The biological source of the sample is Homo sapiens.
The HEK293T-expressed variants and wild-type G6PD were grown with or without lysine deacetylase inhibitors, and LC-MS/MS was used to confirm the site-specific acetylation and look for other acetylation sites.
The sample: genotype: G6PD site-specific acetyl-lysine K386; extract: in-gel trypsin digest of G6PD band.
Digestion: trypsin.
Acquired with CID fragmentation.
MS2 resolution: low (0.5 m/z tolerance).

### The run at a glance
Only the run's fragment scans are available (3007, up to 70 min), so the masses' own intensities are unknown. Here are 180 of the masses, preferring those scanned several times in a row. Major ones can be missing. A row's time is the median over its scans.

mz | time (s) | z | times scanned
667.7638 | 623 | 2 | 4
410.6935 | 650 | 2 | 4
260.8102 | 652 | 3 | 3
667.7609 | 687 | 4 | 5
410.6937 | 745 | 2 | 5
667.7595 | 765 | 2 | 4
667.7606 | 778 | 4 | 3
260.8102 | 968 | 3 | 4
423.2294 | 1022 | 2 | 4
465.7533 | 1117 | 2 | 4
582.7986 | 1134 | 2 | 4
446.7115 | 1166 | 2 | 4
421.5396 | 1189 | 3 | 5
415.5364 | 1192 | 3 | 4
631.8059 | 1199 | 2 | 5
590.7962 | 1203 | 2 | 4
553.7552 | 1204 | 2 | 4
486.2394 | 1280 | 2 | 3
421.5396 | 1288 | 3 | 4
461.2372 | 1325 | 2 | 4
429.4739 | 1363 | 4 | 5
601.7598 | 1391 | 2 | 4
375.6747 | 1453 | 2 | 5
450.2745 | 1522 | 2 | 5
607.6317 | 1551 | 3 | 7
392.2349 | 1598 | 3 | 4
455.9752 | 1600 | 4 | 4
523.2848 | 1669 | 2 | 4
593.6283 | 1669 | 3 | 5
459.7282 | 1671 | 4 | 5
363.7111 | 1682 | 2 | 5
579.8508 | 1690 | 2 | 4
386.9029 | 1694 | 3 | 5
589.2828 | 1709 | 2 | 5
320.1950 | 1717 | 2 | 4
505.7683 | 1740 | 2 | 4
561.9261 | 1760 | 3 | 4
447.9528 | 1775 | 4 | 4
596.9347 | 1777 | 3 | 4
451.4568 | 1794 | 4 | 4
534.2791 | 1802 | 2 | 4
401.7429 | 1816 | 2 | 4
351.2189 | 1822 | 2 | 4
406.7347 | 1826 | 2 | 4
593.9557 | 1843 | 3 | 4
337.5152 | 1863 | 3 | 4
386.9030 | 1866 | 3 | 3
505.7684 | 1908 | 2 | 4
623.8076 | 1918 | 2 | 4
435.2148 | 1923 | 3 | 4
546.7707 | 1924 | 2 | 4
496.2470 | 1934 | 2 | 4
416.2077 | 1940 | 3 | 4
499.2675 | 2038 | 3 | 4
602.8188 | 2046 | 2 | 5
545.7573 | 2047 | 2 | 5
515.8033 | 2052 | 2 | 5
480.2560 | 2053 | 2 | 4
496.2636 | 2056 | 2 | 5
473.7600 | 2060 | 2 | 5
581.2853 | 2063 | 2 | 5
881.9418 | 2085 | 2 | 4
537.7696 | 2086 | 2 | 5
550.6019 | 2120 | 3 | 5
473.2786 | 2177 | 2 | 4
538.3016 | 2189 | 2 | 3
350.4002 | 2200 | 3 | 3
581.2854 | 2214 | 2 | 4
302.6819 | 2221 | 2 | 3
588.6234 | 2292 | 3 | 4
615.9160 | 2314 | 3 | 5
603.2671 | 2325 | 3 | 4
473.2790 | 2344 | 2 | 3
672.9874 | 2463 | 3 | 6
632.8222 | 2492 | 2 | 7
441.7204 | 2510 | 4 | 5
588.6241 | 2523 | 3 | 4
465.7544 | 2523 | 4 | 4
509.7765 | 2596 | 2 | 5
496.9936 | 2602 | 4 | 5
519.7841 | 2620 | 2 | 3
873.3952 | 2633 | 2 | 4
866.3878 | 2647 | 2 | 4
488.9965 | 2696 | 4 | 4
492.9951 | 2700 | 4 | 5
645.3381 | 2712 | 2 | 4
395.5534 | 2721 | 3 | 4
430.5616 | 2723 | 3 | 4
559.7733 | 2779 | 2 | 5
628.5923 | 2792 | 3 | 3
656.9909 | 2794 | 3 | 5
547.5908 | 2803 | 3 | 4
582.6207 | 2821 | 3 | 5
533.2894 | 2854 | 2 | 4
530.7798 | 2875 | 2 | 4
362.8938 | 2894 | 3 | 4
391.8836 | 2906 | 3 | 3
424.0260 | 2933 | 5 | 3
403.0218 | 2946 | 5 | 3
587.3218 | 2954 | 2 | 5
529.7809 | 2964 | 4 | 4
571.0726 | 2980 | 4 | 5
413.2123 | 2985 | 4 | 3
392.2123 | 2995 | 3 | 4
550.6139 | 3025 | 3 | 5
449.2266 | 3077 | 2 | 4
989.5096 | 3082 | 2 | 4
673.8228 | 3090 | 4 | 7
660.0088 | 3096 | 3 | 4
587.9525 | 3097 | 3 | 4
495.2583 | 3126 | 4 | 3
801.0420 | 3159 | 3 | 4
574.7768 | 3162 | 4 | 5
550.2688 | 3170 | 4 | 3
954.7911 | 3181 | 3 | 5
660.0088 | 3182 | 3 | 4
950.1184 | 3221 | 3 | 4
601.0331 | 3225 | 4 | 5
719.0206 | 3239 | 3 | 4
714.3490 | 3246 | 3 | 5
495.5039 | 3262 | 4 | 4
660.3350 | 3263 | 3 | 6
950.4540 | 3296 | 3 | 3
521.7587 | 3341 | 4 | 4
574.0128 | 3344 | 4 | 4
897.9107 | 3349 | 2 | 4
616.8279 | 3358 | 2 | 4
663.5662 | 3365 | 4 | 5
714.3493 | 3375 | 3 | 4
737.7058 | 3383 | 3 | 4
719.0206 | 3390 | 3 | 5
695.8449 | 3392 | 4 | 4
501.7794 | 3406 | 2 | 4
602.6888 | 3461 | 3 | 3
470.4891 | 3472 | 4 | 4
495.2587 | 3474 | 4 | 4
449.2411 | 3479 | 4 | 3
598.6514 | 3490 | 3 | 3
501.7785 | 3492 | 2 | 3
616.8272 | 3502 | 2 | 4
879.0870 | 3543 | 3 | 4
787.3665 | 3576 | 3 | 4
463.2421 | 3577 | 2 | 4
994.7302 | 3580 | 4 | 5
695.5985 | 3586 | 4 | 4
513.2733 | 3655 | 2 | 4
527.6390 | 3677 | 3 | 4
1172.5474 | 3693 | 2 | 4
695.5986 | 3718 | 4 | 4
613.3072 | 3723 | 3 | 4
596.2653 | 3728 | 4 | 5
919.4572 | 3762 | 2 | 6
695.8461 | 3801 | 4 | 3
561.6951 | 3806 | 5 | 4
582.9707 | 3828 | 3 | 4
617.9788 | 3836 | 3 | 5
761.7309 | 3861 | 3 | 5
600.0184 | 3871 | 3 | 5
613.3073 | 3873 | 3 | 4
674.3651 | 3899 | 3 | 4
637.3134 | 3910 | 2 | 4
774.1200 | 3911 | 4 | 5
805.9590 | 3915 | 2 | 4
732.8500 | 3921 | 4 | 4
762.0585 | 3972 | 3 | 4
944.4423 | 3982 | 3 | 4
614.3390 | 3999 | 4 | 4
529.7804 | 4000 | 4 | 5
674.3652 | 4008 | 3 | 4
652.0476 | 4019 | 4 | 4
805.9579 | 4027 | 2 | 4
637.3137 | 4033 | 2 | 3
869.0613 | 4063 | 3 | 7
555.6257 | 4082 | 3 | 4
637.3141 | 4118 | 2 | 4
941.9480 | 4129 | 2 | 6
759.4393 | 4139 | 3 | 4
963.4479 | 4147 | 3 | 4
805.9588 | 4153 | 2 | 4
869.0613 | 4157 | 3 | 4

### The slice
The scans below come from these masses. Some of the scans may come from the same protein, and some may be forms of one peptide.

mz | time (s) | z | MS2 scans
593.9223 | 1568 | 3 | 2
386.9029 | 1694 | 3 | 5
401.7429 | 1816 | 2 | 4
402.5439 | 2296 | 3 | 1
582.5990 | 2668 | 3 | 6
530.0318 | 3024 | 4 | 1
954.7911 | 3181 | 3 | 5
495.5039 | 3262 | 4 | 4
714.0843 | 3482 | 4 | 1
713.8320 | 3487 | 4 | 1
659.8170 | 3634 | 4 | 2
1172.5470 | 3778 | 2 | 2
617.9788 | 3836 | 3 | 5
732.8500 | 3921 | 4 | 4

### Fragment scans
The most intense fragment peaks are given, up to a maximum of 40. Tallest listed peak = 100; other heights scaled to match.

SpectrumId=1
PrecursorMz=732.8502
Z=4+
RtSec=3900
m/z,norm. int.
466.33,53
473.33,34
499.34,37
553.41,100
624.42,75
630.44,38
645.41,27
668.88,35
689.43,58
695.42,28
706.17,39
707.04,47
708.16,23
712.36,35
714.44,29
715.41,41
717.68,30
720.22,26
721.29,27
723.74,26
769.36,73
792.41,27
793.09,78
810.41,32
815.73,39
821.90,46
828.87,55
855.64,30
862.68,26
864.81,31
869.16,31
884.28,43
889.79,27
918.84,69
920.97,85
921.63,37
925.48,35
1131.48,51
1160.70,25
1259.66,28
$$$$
Peptide candidates:
#1 LKLEDFFARN(deam)SYVAGQYDDAASYQR [45%]
#2 LKLEDFFAR(cit)NSYVAGQYDDAASYQR [25%]
#3 LKLEDFFARNSYVAGQ(deam)YDDAASYQR [10%]
From: Glucose-6-phosphate 1-dehydrogenase (G6PD, P11413), if the peptide is right
Assigned peaks (top candidate):
553.41,y4
920.97,b16++
793.09,b13++
624.42,y5
769.36,b20+++
918.84,b24+++
828.87,b14++
466.33,y3
821.90,b22+++
925.48,y8
668.88,b17+++
810.41,y7
695.42,y6
792.41,y7-H2O

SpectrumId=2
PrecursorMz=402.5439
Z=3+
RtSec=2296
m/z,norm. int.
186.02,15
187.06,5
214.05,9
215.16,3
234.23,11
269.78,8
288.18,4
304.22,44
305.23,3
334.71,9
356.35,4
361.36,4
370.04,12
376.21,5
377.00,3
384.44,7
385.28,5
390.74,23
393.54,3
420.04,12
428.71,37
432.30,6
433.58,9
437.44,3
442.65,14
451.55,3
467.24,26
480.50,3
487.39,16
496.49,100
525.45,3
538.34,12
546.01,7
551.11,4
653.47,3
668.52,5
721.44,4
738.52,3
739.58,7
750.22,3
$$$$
Peptide candidates:
#1 N(deam)VKLPDAYER [90%]
From: Glucose-6-phosphate 1-dehydrogenase (G6PD, P11413)
Assigned peaks:
496.49,y8++
304.22,y2
467.24,y3
487.39,y8-H2O++
370.04,b7++
538.34,y4
234.23,y3++
334.71,b6++
546.01,y9++
739.58,b7
432.30,y7++
668.52,b6
721.44,b7-H2O
653.47,y5

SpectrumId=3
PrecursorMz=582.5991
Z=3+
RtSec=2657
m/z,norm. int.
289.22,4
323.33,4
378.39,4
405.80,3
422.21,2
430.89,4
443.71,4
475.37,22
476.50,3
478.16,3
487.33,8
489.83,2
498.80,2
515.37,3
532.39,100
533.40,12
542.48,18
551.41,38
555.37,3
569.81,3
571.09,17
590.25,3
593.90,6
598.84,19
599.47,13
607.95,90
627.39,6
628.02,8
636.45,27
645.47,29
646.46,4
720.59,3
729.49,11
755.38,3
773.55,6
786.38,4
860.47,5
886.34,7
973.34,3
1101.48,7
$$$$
Peptide candidates:
#1 NIHE(me)SC(cam)MSQIGWNR [85%]
From: Glucose-6-phosphate 1-dehydrogenase (G6PD, P11413)
Assigned peaks:
532.39,y4
607.95,b10++
551.41,b9++
645.47,y5
636.45,b11++
475.37,y3
598.84,b10-H2O++
542.48,b9-H2O++
533.40,y4 iso1
729.49,b12++
487.33,b8++ or y8-H2O++
1101.48,b9
886.34,b7
773.55,y6
860.47,y7
443.71,b7++
430.89,y7++
786.38,b13++
289.22,y2
646.46,y5 iso1
323.33,y5++
973.34,b8
755.38,b6
515.37,y4-NH3
476.50,y3 iso1

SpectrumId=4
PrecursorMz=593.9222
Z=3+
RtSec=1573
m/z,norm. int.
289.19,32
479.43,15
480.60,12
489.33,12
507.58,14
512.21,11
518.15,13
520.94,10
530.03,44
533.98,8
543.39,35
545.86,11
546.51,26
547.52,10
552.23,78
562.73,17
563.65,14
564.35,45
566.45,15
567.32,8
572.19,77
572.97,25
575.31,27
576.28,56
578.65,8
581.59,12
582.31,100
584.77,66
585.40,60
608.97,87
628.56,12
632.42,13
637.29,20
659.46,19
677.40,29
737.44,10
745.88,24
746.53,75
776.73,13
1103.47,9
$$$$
Peptide candidates:
#1 NIHESC(cam)M(ox)SQIGW(diox)NR [40%]
From: Glucose-6-phosphate 1-dehydrogenase (G6PD, P11413), if the peptide is right
Assigned peaks:
608.97,b10++
552.23,b9++
746.53,b12++
564.35,y4
543.39,b9-H2O++
289.19,y2
677.40,y5
637.29,b11++
659.46,y5-H2O
479.43,b8-H2O++
776.73,y12++
489.33,y3-H2O
628.56,b11-H2O++
737.44,b12-H2O++
1103.47,b9

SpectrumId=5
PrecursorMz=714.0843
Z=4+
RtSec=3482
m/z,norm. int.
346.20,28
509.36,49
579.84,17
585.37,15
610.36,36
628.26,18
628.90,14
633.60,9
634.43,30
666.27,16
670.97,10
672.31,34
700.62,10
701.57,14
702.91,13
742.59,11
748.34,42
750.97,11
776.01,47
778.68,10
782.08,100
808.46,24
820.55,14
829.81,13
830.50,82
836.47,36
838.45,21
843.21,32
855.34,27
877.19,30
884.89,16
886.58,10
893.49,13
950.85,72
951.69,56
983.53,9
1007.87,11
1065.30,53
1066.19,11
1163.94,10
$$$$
Peptide candidates:
#1 MMTKKPGM(ox)FFNPEESELDLTYGNR via the M+2 peak [35%]
#2 M(ox)MTKKPGMFFNPEESELDLTYGNR via the M+2 peak [30%]
#3 MM(ox)TKKPGMFFNPEESELDLTYGNR via the M+2 peak [25%]
From: Glucose-6-phosphate 1-dehydrogenase (G6PD, P11413)
Assigned peaks (top candidate):
782.08,b20+++
950.85,b16++
1065.30,b18++
509.36,y4
748.34,b19+++
836.47,b21+++
610.36,y5
672.31,b17+++
843.21,b14++
634.43,b16+++
346.20,y3
855.34,b22+++
838.45,y7
820.55,y7-H2O
893.49,a8 or b23+++
1007.87,b17++
778.68,b13++
886.58,b15++

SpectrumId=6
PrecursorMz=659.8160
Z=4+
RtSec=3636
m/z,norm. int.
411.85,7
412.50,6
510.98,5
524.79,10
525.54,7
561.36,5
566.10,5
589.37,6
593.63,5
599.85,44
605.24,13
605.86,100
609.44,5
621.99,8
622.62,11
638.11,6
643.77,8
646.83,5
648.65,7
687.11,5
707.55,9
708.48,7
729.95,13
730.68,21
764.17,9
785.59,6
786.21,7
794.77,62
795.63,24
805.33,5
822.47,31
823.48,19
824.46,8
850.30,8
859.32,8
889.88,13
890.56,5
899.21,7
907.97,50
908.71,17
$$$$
Peptide candidates:
#1 KPGMFFNPEESELDLTYGN(deam)RYK [75%]
#2 KPGMFFNPEESELDLTYGNRYK via the M+1 peak [10%]
From: Glucose-6-phosphate 1-dehydrogenase (G6PD, P11413)
Assigned peaks (top candidate):
605.86,y15+++
794.77,y13++
907.97,y15++
822.47,b7
730.68,y12++
823.48,b7 iso1
622.62,y10++
524.79,b9++
561.36,b5
805.33,b7-NH3

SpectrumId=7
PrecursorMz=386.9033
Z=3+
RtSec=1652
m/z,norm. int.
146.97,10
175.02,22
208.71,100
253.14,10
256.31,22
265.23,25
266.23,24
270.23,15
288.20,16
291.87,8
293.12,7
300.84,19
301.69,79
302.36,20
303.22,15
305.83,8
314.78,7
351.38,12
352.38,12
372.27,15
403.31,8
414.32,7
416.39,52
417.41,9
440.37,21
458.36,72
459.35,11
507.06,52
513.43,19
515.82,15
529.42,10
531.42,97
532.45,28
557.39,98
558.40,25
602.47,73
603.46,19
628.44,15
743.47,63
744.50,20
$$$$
Peptide candidates:
#1 SRLTVADIRK [99%]
From: Glucose-6-phosphate 1-dehydrogenase (G6PD, P11413)
Assigned peaks:
208.71,y3++
557.39,b5
531.42,y4
301.69,y5++
602.47,y5
458.36,b4 or y8++
743.47,b7
507.06,b9++
416.39,y3
532.45,y4 iso1
558.40,b5 iso1
440.37,b4-H2O
744.50,b7 iso1
513.43,y4-H2O
603.46,y5 iso1
270.23,b5-H2O++
628.44,b6
372.27,b7++
351.38,y6++
417.41,y3 iso1
314.78,b6++

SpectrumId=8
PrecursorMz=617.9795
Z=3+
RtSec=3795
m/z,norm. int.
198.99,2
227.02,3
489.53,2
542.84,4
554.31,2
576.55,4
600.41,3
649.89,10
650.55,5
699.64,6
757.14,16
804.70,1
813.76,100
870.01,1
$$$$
Peptide candidates:
#1 LILDVFC(pam)GSQM(ox)HFVR [80%]
From: Glucose-6-phosphate 1-dehydrogenase (G6PD, P11413), if the peptide is right
Assigned peaks:
813.76,y13++
757.14,y12++
649.89,y10++
699.64,y11++
542.84,y13+++
576.55,y9++
227.02,b2
489.53,y8++
554.31,b5

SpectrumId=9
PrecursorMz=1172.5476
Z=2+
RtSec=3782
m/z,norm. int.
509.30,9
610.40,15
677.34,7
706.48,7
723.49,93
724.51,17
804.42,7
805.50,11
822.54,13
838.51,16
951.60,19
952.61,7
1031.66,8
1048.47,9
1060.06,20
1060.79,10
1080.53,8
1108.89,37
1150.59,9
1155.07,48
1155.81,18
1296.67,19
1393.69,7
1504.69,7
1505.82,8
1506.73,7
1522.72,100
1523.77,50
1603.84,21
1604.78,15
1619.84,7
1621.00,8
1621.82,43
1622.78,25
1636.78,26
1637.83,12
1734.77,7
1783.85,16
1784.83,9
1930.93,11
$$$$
Peptide candidates:
#1 KPGMFFNPEESELDLTYGNR [99%]
From: Glucose-6-phosphate 1-dehydrogenase (G6PD, P11413)
Assigned peaks:
1522.72,y13
723.49,y6
1523.77,y13 iso1
1621.82,b14
1108.89,y19++
1636.78,y14
1622.78,b14 iso1
1603.84,b14-H2O
1060.06,y18++
1296.67,y11
951.60,y8
724.51,y6 iso1
838.51,y7
1783.85,y15
610.40,y5
822.54,b7
1637.83,y14 iso1
805.50,b7-NH3
1930.93,y16
1784.83,y15 iso1
1048.47,b9
1150.59,y10-NH3
509.30,y4
1505.82,y13-NH3
1080.53,y9
1621.00,y14-NH3 iso1
1734.77,b15
1504.69,y13-H2O
952.61,y8 iso1
1506.73,b13
706.48,y6-NH3
804.42,b7-H2O
1393.69,b12
1619.84,y14-NH3

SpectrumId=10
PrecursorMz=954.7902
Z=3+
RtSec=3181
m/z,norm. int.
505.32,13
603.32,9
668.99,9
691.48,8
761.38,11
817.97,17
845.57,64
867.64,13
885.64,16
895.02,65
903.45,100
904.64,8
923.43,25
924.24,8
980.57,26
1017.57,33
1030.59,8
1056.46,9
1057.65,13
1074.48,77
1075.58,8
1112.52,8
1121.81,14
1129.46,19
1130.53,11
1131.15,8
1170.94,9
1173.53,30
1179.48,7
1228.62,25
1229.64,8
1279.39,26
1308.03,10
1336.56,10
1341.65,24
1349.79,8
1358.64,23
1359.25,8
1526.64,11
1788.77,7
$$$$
Peptide candidates:
#1 C(pam)ISEVQANNVVLGQYVGNPDGEGEATK [35%]
From: Glucose-6-phosphate 1-dehydrogenase (G6PD, P11413), if the peptide is right
Assigned peaks:
903.45,y9
1074.48,y11
895.02,b16++
845.57,b15++
1017.57,y10
1173.53,y12
980.57,b18++
1228.62,b11
923.43,b17++
1341.65,b12
1358.64,b26++
1129.46,b10
817.97,y16++
867.64,y17++
505.32,y5
1057.65,y21-H2O++
1526.64,b14
761.38,y15++
1336.56,y13
1308.03,b25++
1056.46,y11-H2O
603.32,b5
668.99,y13++
904.64,y9 iso1
1075.58,y11 iso1
1349.79,b26-H2O++
1229.64,b11 iso1
1112.52,b10-NH3
1030.59,b9
1788.77,b16
1179.48,b22++

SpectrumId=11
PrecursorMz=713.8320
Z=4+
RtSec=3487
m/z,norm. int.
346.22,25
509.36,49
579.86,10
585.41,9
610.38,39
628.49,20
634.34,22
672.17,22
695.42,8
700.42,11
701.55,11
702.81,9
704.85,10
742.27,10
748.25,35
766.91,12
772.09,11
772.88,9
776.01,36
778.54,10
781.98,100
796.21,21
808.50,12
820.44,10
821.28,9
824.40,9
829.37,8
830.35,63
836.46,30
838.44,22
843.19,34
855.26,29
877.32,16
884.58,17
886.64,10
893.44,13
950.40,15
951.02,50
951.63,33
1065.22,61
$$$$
Peptide candidates:
#1 MMTKKPGM(ox)FFNPEESELDLTYGNR via the M+1 peak [35%]
#2 MM(ox)TKKPGMFFNPEESELDLTYGNR via the M+1 peak [30%]
#3 M(ox)MTKKPGMFFNPEESELDLTYGNR via the M+1 peak [25%]
From: Glucose-6-phosphate 1-dehydrogenase (G6PD, P11413)
Assigned peaks (top candidate):
781.98,b20+++
830.35,y21+++
1065.22,b18++
951.02,b16++
509.36,y4
610.38,y5
748.25,b19+++
843.19,b14++
951.63,y8
836.46,b21+++
855.26,b22+++
346.22,y3
838.44,y7
672.17,b17+++
634.34,b16+++
893.44,a8 or b23+++
700.42,b6-NH3
778.54,b13++
820.44,y7-H2O
886.64,b15++

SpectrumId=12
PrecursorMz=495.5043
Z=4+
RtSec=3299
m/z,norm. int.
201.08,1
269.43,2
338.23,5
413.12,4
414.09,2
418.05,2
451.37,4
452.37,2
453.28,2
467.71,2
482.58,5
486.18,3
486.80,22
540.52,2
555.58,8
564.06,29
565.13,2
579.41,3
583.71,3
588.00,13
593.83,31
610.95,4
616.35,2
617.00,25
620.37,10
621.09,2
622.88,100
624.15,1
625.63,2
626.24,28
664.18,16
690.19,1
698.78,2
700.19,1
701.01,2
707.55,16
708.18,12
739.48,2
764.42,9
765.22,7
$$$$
Peptide candidates:
#1 LSNHISSLFREDQ(deam)IYR [55%]
#2 LSN(deam)HISSLFREDQIYR [20%]
From: Glucose-6-phosphate 1-dehydrogenase (G6PD, P11413), if the peptide is right
Assigned peaks (top candidate):
622.88,y15+++
593.83,y14+++
664.18,y10++
588.00,y14-H2O+++ or y14-NH3+++
708.18,y11++
764.42,y12++
338.23,y2
451.37,y3
621.09,y9++

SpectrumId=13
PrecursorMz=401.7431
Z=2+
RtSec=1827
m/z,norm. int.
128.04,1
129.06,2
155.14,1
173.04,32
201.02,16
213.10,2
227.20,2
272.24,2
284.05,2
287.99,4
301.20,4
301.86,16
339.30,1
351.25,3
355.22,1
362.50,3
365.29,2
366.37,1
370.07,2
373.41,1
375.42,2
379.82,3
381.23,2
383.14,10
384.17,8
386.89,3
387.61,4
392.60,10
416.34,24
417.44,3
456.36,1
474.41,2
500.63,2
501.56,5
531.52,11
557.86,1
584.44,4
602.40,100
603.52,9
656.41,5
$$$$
Compared with scan 7, this peptide measures about 356.22 Da lighter. Shared peaks include that scan's y3, y4, y5, y5++ and y6++. Moved by the same mass: scan 7's b5 to 201.02 (b2 here).
Peptide candidates:
#1 TVADIRK [99%]
From: Glucose-6-phosphate 1-dehydrogenase (G6PD, P11413)
Assigned peaks:
602.40,y5
173.04,a2
416.34,y3
201.02,b2
301.86,y5++
531.52,y4
392.60,p-H2O++
603.52,y5 iso1
656.41,b6
584.44,y5-H2O
351.25,y6++
417.44,y3 iso1

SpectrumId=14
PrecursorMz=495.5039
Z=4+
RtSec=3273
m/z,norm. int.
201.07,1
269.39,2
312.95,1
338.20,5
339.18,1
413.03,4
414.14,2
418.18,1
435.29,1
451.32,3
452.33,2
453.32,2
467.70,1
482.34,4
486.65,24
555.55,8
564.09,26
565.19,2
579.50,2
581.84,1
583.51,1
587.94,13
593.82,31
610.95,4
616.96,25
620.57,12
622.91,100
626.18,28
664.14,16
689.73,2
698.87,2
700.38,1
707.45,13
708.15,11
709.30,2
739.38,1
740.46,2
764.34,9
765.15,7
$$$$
Peptide candidates:
#1 LSNHISSLFREDQ(deam)IYR [75%]
#2 LSN(deam)HISSLFREDQIYR [10%]
From: Glucose-6-phosphate 1-dehydrogenase (G6PD, P11413)
Assigned peaks (top candidate):
622.91,y15+++
593.82,y14+++
564.09,y8++
664.14,y10++
708.15,y11++
764.34,y12++
338.20,y2
413.03,y6++
451.32,y3

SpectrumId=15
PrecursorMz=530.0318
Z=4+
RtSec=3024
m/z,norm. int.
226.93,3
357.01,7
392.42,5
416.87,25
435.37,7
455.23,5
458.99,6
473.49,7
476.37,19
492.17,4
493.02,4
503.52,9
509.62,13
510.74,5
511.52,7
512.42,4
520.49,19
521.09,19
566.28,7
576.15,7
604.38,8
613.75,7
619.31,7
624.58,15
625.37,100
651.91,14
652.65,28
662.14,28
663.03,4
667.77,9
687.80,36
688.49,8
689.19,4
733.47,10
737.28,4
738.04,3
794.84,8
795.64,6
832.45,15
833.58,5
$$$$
Peptide candidates: no peptide assigned

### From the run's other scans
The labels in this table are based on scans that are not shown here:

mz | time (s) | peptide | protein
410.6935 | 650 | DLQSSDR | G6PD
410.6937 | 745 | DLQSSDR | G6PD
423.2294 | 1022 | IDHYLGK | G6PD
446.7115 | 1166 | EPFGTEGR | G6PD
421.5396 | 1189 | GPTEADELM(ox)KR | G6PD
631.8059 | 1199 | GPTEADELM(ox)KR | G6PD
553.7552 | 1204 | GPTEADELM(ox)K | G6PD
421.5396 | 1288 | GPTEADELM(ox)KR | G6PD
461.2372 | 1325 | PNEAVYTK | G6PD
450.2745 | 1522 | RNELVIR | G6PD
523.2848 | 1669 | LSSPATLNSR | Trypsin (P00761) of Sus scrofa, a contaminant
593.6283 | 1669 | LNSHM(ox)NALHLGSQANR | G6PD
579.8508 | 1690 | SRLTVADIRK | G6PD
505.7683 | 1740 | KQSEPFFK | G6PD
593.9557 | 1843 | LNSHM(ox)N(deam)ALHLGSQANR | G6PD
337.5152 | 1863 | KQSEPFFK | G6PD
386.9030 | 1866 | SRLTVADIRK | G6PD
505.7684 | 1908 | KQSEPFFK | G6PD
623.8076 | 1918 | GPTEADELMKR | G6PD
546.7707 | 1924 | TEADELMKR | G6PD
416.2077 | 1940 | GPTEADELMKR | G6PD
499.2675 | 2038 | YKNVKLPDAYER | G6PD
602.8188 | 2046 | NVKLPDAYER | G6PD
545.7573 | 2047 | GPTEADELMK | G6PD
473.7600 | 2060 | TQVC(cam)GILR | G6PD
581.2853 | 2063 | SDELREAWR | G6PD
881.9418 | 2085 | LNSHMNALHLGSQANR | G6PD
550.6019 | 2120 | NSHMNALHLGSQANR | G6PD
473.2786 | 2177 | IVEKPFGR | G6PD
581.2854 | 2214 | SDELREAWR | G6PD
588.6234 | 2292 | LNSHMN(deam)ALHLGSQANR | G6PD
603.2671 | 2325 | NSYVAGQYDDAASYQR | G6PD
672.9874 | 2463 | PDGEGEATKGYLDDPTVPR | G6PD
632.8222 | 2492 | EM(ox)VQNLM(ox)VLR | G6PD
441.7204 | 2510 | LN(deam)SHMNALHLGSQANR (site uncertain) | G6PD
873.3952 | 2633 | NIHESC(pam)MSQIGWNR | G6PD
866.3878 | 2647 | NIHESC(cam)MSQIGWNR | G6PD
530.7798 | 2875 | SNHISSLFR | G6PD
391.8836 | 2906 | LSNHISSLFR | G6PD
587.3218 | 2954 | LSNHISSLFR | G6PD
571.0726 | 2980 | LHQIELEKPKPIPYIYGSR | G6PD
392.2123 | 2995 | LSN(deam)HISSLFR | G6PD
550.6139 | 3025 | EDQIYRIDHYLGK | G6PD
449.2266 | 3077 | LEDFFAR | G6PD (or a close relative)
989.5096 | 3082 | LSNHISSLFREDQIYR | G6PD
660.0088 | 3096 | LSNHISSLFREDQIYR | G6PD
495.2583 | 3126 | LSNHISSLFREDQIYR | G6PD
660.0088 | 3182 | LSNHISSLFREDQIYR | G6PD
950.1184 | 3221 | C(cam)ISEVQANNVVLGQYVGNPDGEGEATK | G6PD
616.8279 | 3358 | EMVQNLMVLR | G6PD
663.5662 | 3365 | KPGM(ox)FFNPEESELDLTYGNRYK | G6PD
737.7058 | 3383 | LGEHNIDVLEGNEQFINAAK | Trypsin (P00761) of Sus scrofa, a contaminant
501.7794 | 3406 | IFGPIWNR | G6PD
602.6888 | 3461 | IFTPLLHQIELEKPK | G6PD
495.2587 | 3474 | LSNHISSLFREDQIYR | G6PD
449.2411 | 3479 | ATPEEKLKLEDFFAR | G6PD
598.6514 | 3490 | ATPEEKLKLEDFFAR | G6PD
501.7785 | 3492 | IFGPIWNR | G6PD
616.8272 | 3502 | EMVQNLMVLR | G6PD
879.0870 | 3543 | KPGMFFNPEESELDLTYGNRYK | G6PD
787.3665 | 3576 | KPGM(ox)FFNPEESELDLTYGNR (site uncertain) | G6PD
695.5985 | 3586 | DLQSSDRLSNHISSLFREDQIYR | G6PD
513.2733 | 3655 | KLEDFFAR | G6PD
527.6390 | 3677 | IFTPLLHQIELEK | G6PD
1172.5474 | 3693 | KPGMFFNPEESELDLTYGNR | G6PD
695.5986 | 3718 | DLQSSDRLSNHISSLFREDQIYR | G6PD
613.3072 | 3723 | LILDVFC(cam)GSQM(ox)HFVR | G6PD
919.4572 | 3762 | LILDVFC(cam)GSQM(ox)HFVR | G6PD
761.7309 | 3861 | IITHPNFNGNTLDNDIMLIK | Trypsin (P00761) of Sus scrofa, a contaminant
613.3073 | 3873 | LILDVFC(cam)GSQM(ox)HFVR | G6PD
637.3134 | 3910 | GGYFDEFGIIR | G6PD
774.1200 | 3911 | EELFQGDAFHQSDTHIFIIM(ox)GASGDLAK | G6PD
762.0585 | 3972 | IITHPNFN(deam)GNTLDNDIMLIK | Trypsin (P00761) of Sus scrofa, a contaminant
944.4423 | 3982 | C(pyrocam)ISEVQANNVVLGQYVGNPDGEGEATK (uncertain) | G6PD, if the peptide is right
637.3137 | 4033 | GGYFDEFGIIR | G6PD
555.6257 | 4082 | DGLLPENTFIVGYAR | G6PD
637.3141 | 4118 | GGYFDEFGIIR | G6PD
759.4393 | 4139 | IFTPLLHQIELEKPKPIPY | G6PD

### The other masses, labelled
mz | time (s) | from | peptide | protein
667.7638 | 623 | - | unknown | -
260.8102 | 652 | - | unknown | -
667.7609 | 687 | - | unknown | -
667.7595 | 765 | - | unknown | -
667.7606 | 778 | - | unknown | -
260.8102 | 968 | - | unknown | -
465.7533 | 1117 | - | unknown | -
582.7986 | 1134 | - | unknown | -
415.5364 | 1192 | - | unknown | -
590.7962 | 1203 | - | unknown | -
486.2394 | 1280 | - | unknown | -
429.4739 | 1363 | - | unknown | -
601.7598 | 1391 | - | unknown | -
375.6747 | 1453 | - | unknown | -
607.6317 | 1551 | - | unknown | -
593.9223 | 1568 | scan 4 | NIHESC(cam)M(ox)SQIGW(diox)NR (only a guess) | G6PD, if the peptide is right
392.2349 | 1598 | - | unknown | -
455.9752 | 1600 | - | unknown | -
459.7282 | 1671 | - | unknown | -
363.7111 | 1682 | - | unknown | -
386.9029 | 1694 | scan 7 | SRLTVADIRK | G6PD
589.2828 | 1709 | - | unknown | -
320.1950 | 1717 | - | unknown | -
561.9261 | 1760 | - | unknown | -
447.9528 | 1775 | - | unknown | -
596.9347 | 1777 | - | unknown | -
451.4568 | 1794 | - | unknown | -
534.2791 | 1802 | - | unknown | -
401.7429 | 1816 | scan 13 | TVADIRK | G6PD
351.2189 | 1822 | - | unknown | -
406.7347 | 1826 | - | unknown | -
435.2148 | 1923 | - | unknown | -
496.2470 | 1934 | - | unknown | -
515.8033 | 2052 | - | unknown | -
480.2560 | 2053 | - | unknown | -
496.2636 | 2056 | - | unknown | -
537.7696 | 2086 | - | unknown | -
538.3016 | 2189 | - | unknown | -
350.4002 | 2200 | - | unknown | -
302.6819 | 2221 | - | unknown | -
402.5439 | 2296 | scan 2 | N(deam)VKLPDAYER | G6PD
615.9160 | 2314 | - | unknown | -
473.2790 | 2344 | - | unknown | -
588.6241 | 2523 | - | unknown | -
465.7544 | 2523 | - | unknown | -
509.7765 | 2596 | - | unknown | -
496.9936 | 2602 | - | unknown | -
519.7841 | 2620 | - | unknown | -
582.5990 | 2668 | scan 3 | NIHE(me)SC(cam)MSQIGWNR | G6PD
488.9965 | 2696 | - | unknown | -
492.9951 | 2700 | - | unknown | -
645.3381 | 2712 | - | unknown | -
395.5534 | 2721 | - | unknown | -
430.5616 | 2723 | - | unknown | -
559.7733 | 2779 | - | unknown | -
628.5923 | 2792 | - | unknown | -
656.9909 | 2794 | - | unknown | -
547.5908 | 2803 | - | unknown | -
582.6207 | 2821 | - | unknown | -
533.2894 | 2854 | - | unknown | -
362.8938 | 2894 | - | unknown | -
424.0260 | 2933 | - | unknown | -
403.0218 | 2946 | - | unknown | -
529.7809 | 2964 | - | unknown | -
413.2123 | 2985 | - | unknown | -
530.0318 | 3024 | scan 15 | unknown | -
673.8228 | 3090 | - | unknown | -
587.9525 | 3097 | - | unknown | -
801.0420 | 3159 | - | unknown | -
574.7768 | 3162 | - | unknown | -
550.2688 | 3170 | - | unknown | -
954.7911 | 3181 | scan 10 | C(pam)ISEVQANNVVLGQYVGNPDGEGEATK (only a guess) | G6PD, if the peptide is right
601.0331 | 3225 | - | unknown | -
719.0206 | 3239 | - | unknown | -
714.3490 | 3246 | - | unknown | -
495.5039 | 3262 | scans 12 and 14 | LSNHISSLFREDQ(deam)IYR (site uncertain) | G6PD
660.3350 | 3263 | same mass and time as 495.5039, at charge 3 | LSNHISSLFREDQ(deam)IYR (site uncertain) | G6PD
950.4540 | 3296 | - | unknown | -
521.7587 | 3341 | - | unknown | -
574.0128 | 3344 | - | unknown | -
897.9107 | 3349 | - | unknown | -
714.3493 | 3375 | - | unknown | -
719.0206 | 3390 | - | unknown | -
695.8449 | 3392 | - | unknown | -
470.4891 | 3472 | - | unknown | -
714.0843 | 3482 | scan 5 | MMTKKPGM(ox)FFNPEESELDLTYGNR via the M+2 peak (site uncertain) | G6PD
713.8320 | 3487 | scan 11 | MMTKKPGM(ox)FFNPEESELDLTYGNR via the M+1 peak (site uncertain) | G6PD
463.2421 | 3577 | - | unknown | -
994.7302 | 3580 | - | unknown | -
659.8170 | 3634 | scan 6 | KPGMFFNPEESELDLTYGN(deam)RYK (modification uncertain) | G6PD
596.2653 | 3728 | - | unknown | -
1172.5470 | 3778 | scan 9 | KPGMFFNPEESELDLTYGNR | G6PD
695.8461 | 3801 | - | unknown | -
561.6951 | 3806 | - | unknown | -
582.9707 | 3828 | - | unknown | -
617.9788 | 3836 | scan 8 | LILDVFC(pam)GSQM(ox)HFVR (uncertain) | G6PD, if the peptide is right
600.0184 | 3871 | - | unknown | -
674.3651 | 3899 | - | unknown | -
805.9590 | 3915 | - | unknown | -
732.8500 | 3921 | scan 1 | LKLEDFFARN(deam)SYVAGQYDDAASYQR (only a guess) | G6PD, if the peptide is right
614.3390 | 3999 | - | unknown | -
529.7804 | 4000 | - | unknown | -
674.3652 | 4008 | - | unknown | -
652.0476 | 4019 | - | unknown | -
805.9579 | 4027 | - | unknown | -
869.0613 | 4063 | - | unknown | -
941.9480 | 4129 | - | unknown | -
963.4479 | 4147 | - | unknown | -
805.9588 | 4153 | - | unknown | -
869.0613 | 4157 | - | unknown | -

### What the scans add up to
- Scans 2, 3, 5, 6, 7, 9, 11, 13 and 14: 8 peptides of Glucose-6-phosphate 1-dehydrogenase (G6PD, P11413). These scans cover residues 73-82, 153-166, 183-198 and 404-439 of its 515 residues. Scans 1, 4, 8, 10 and 12 may belong here too.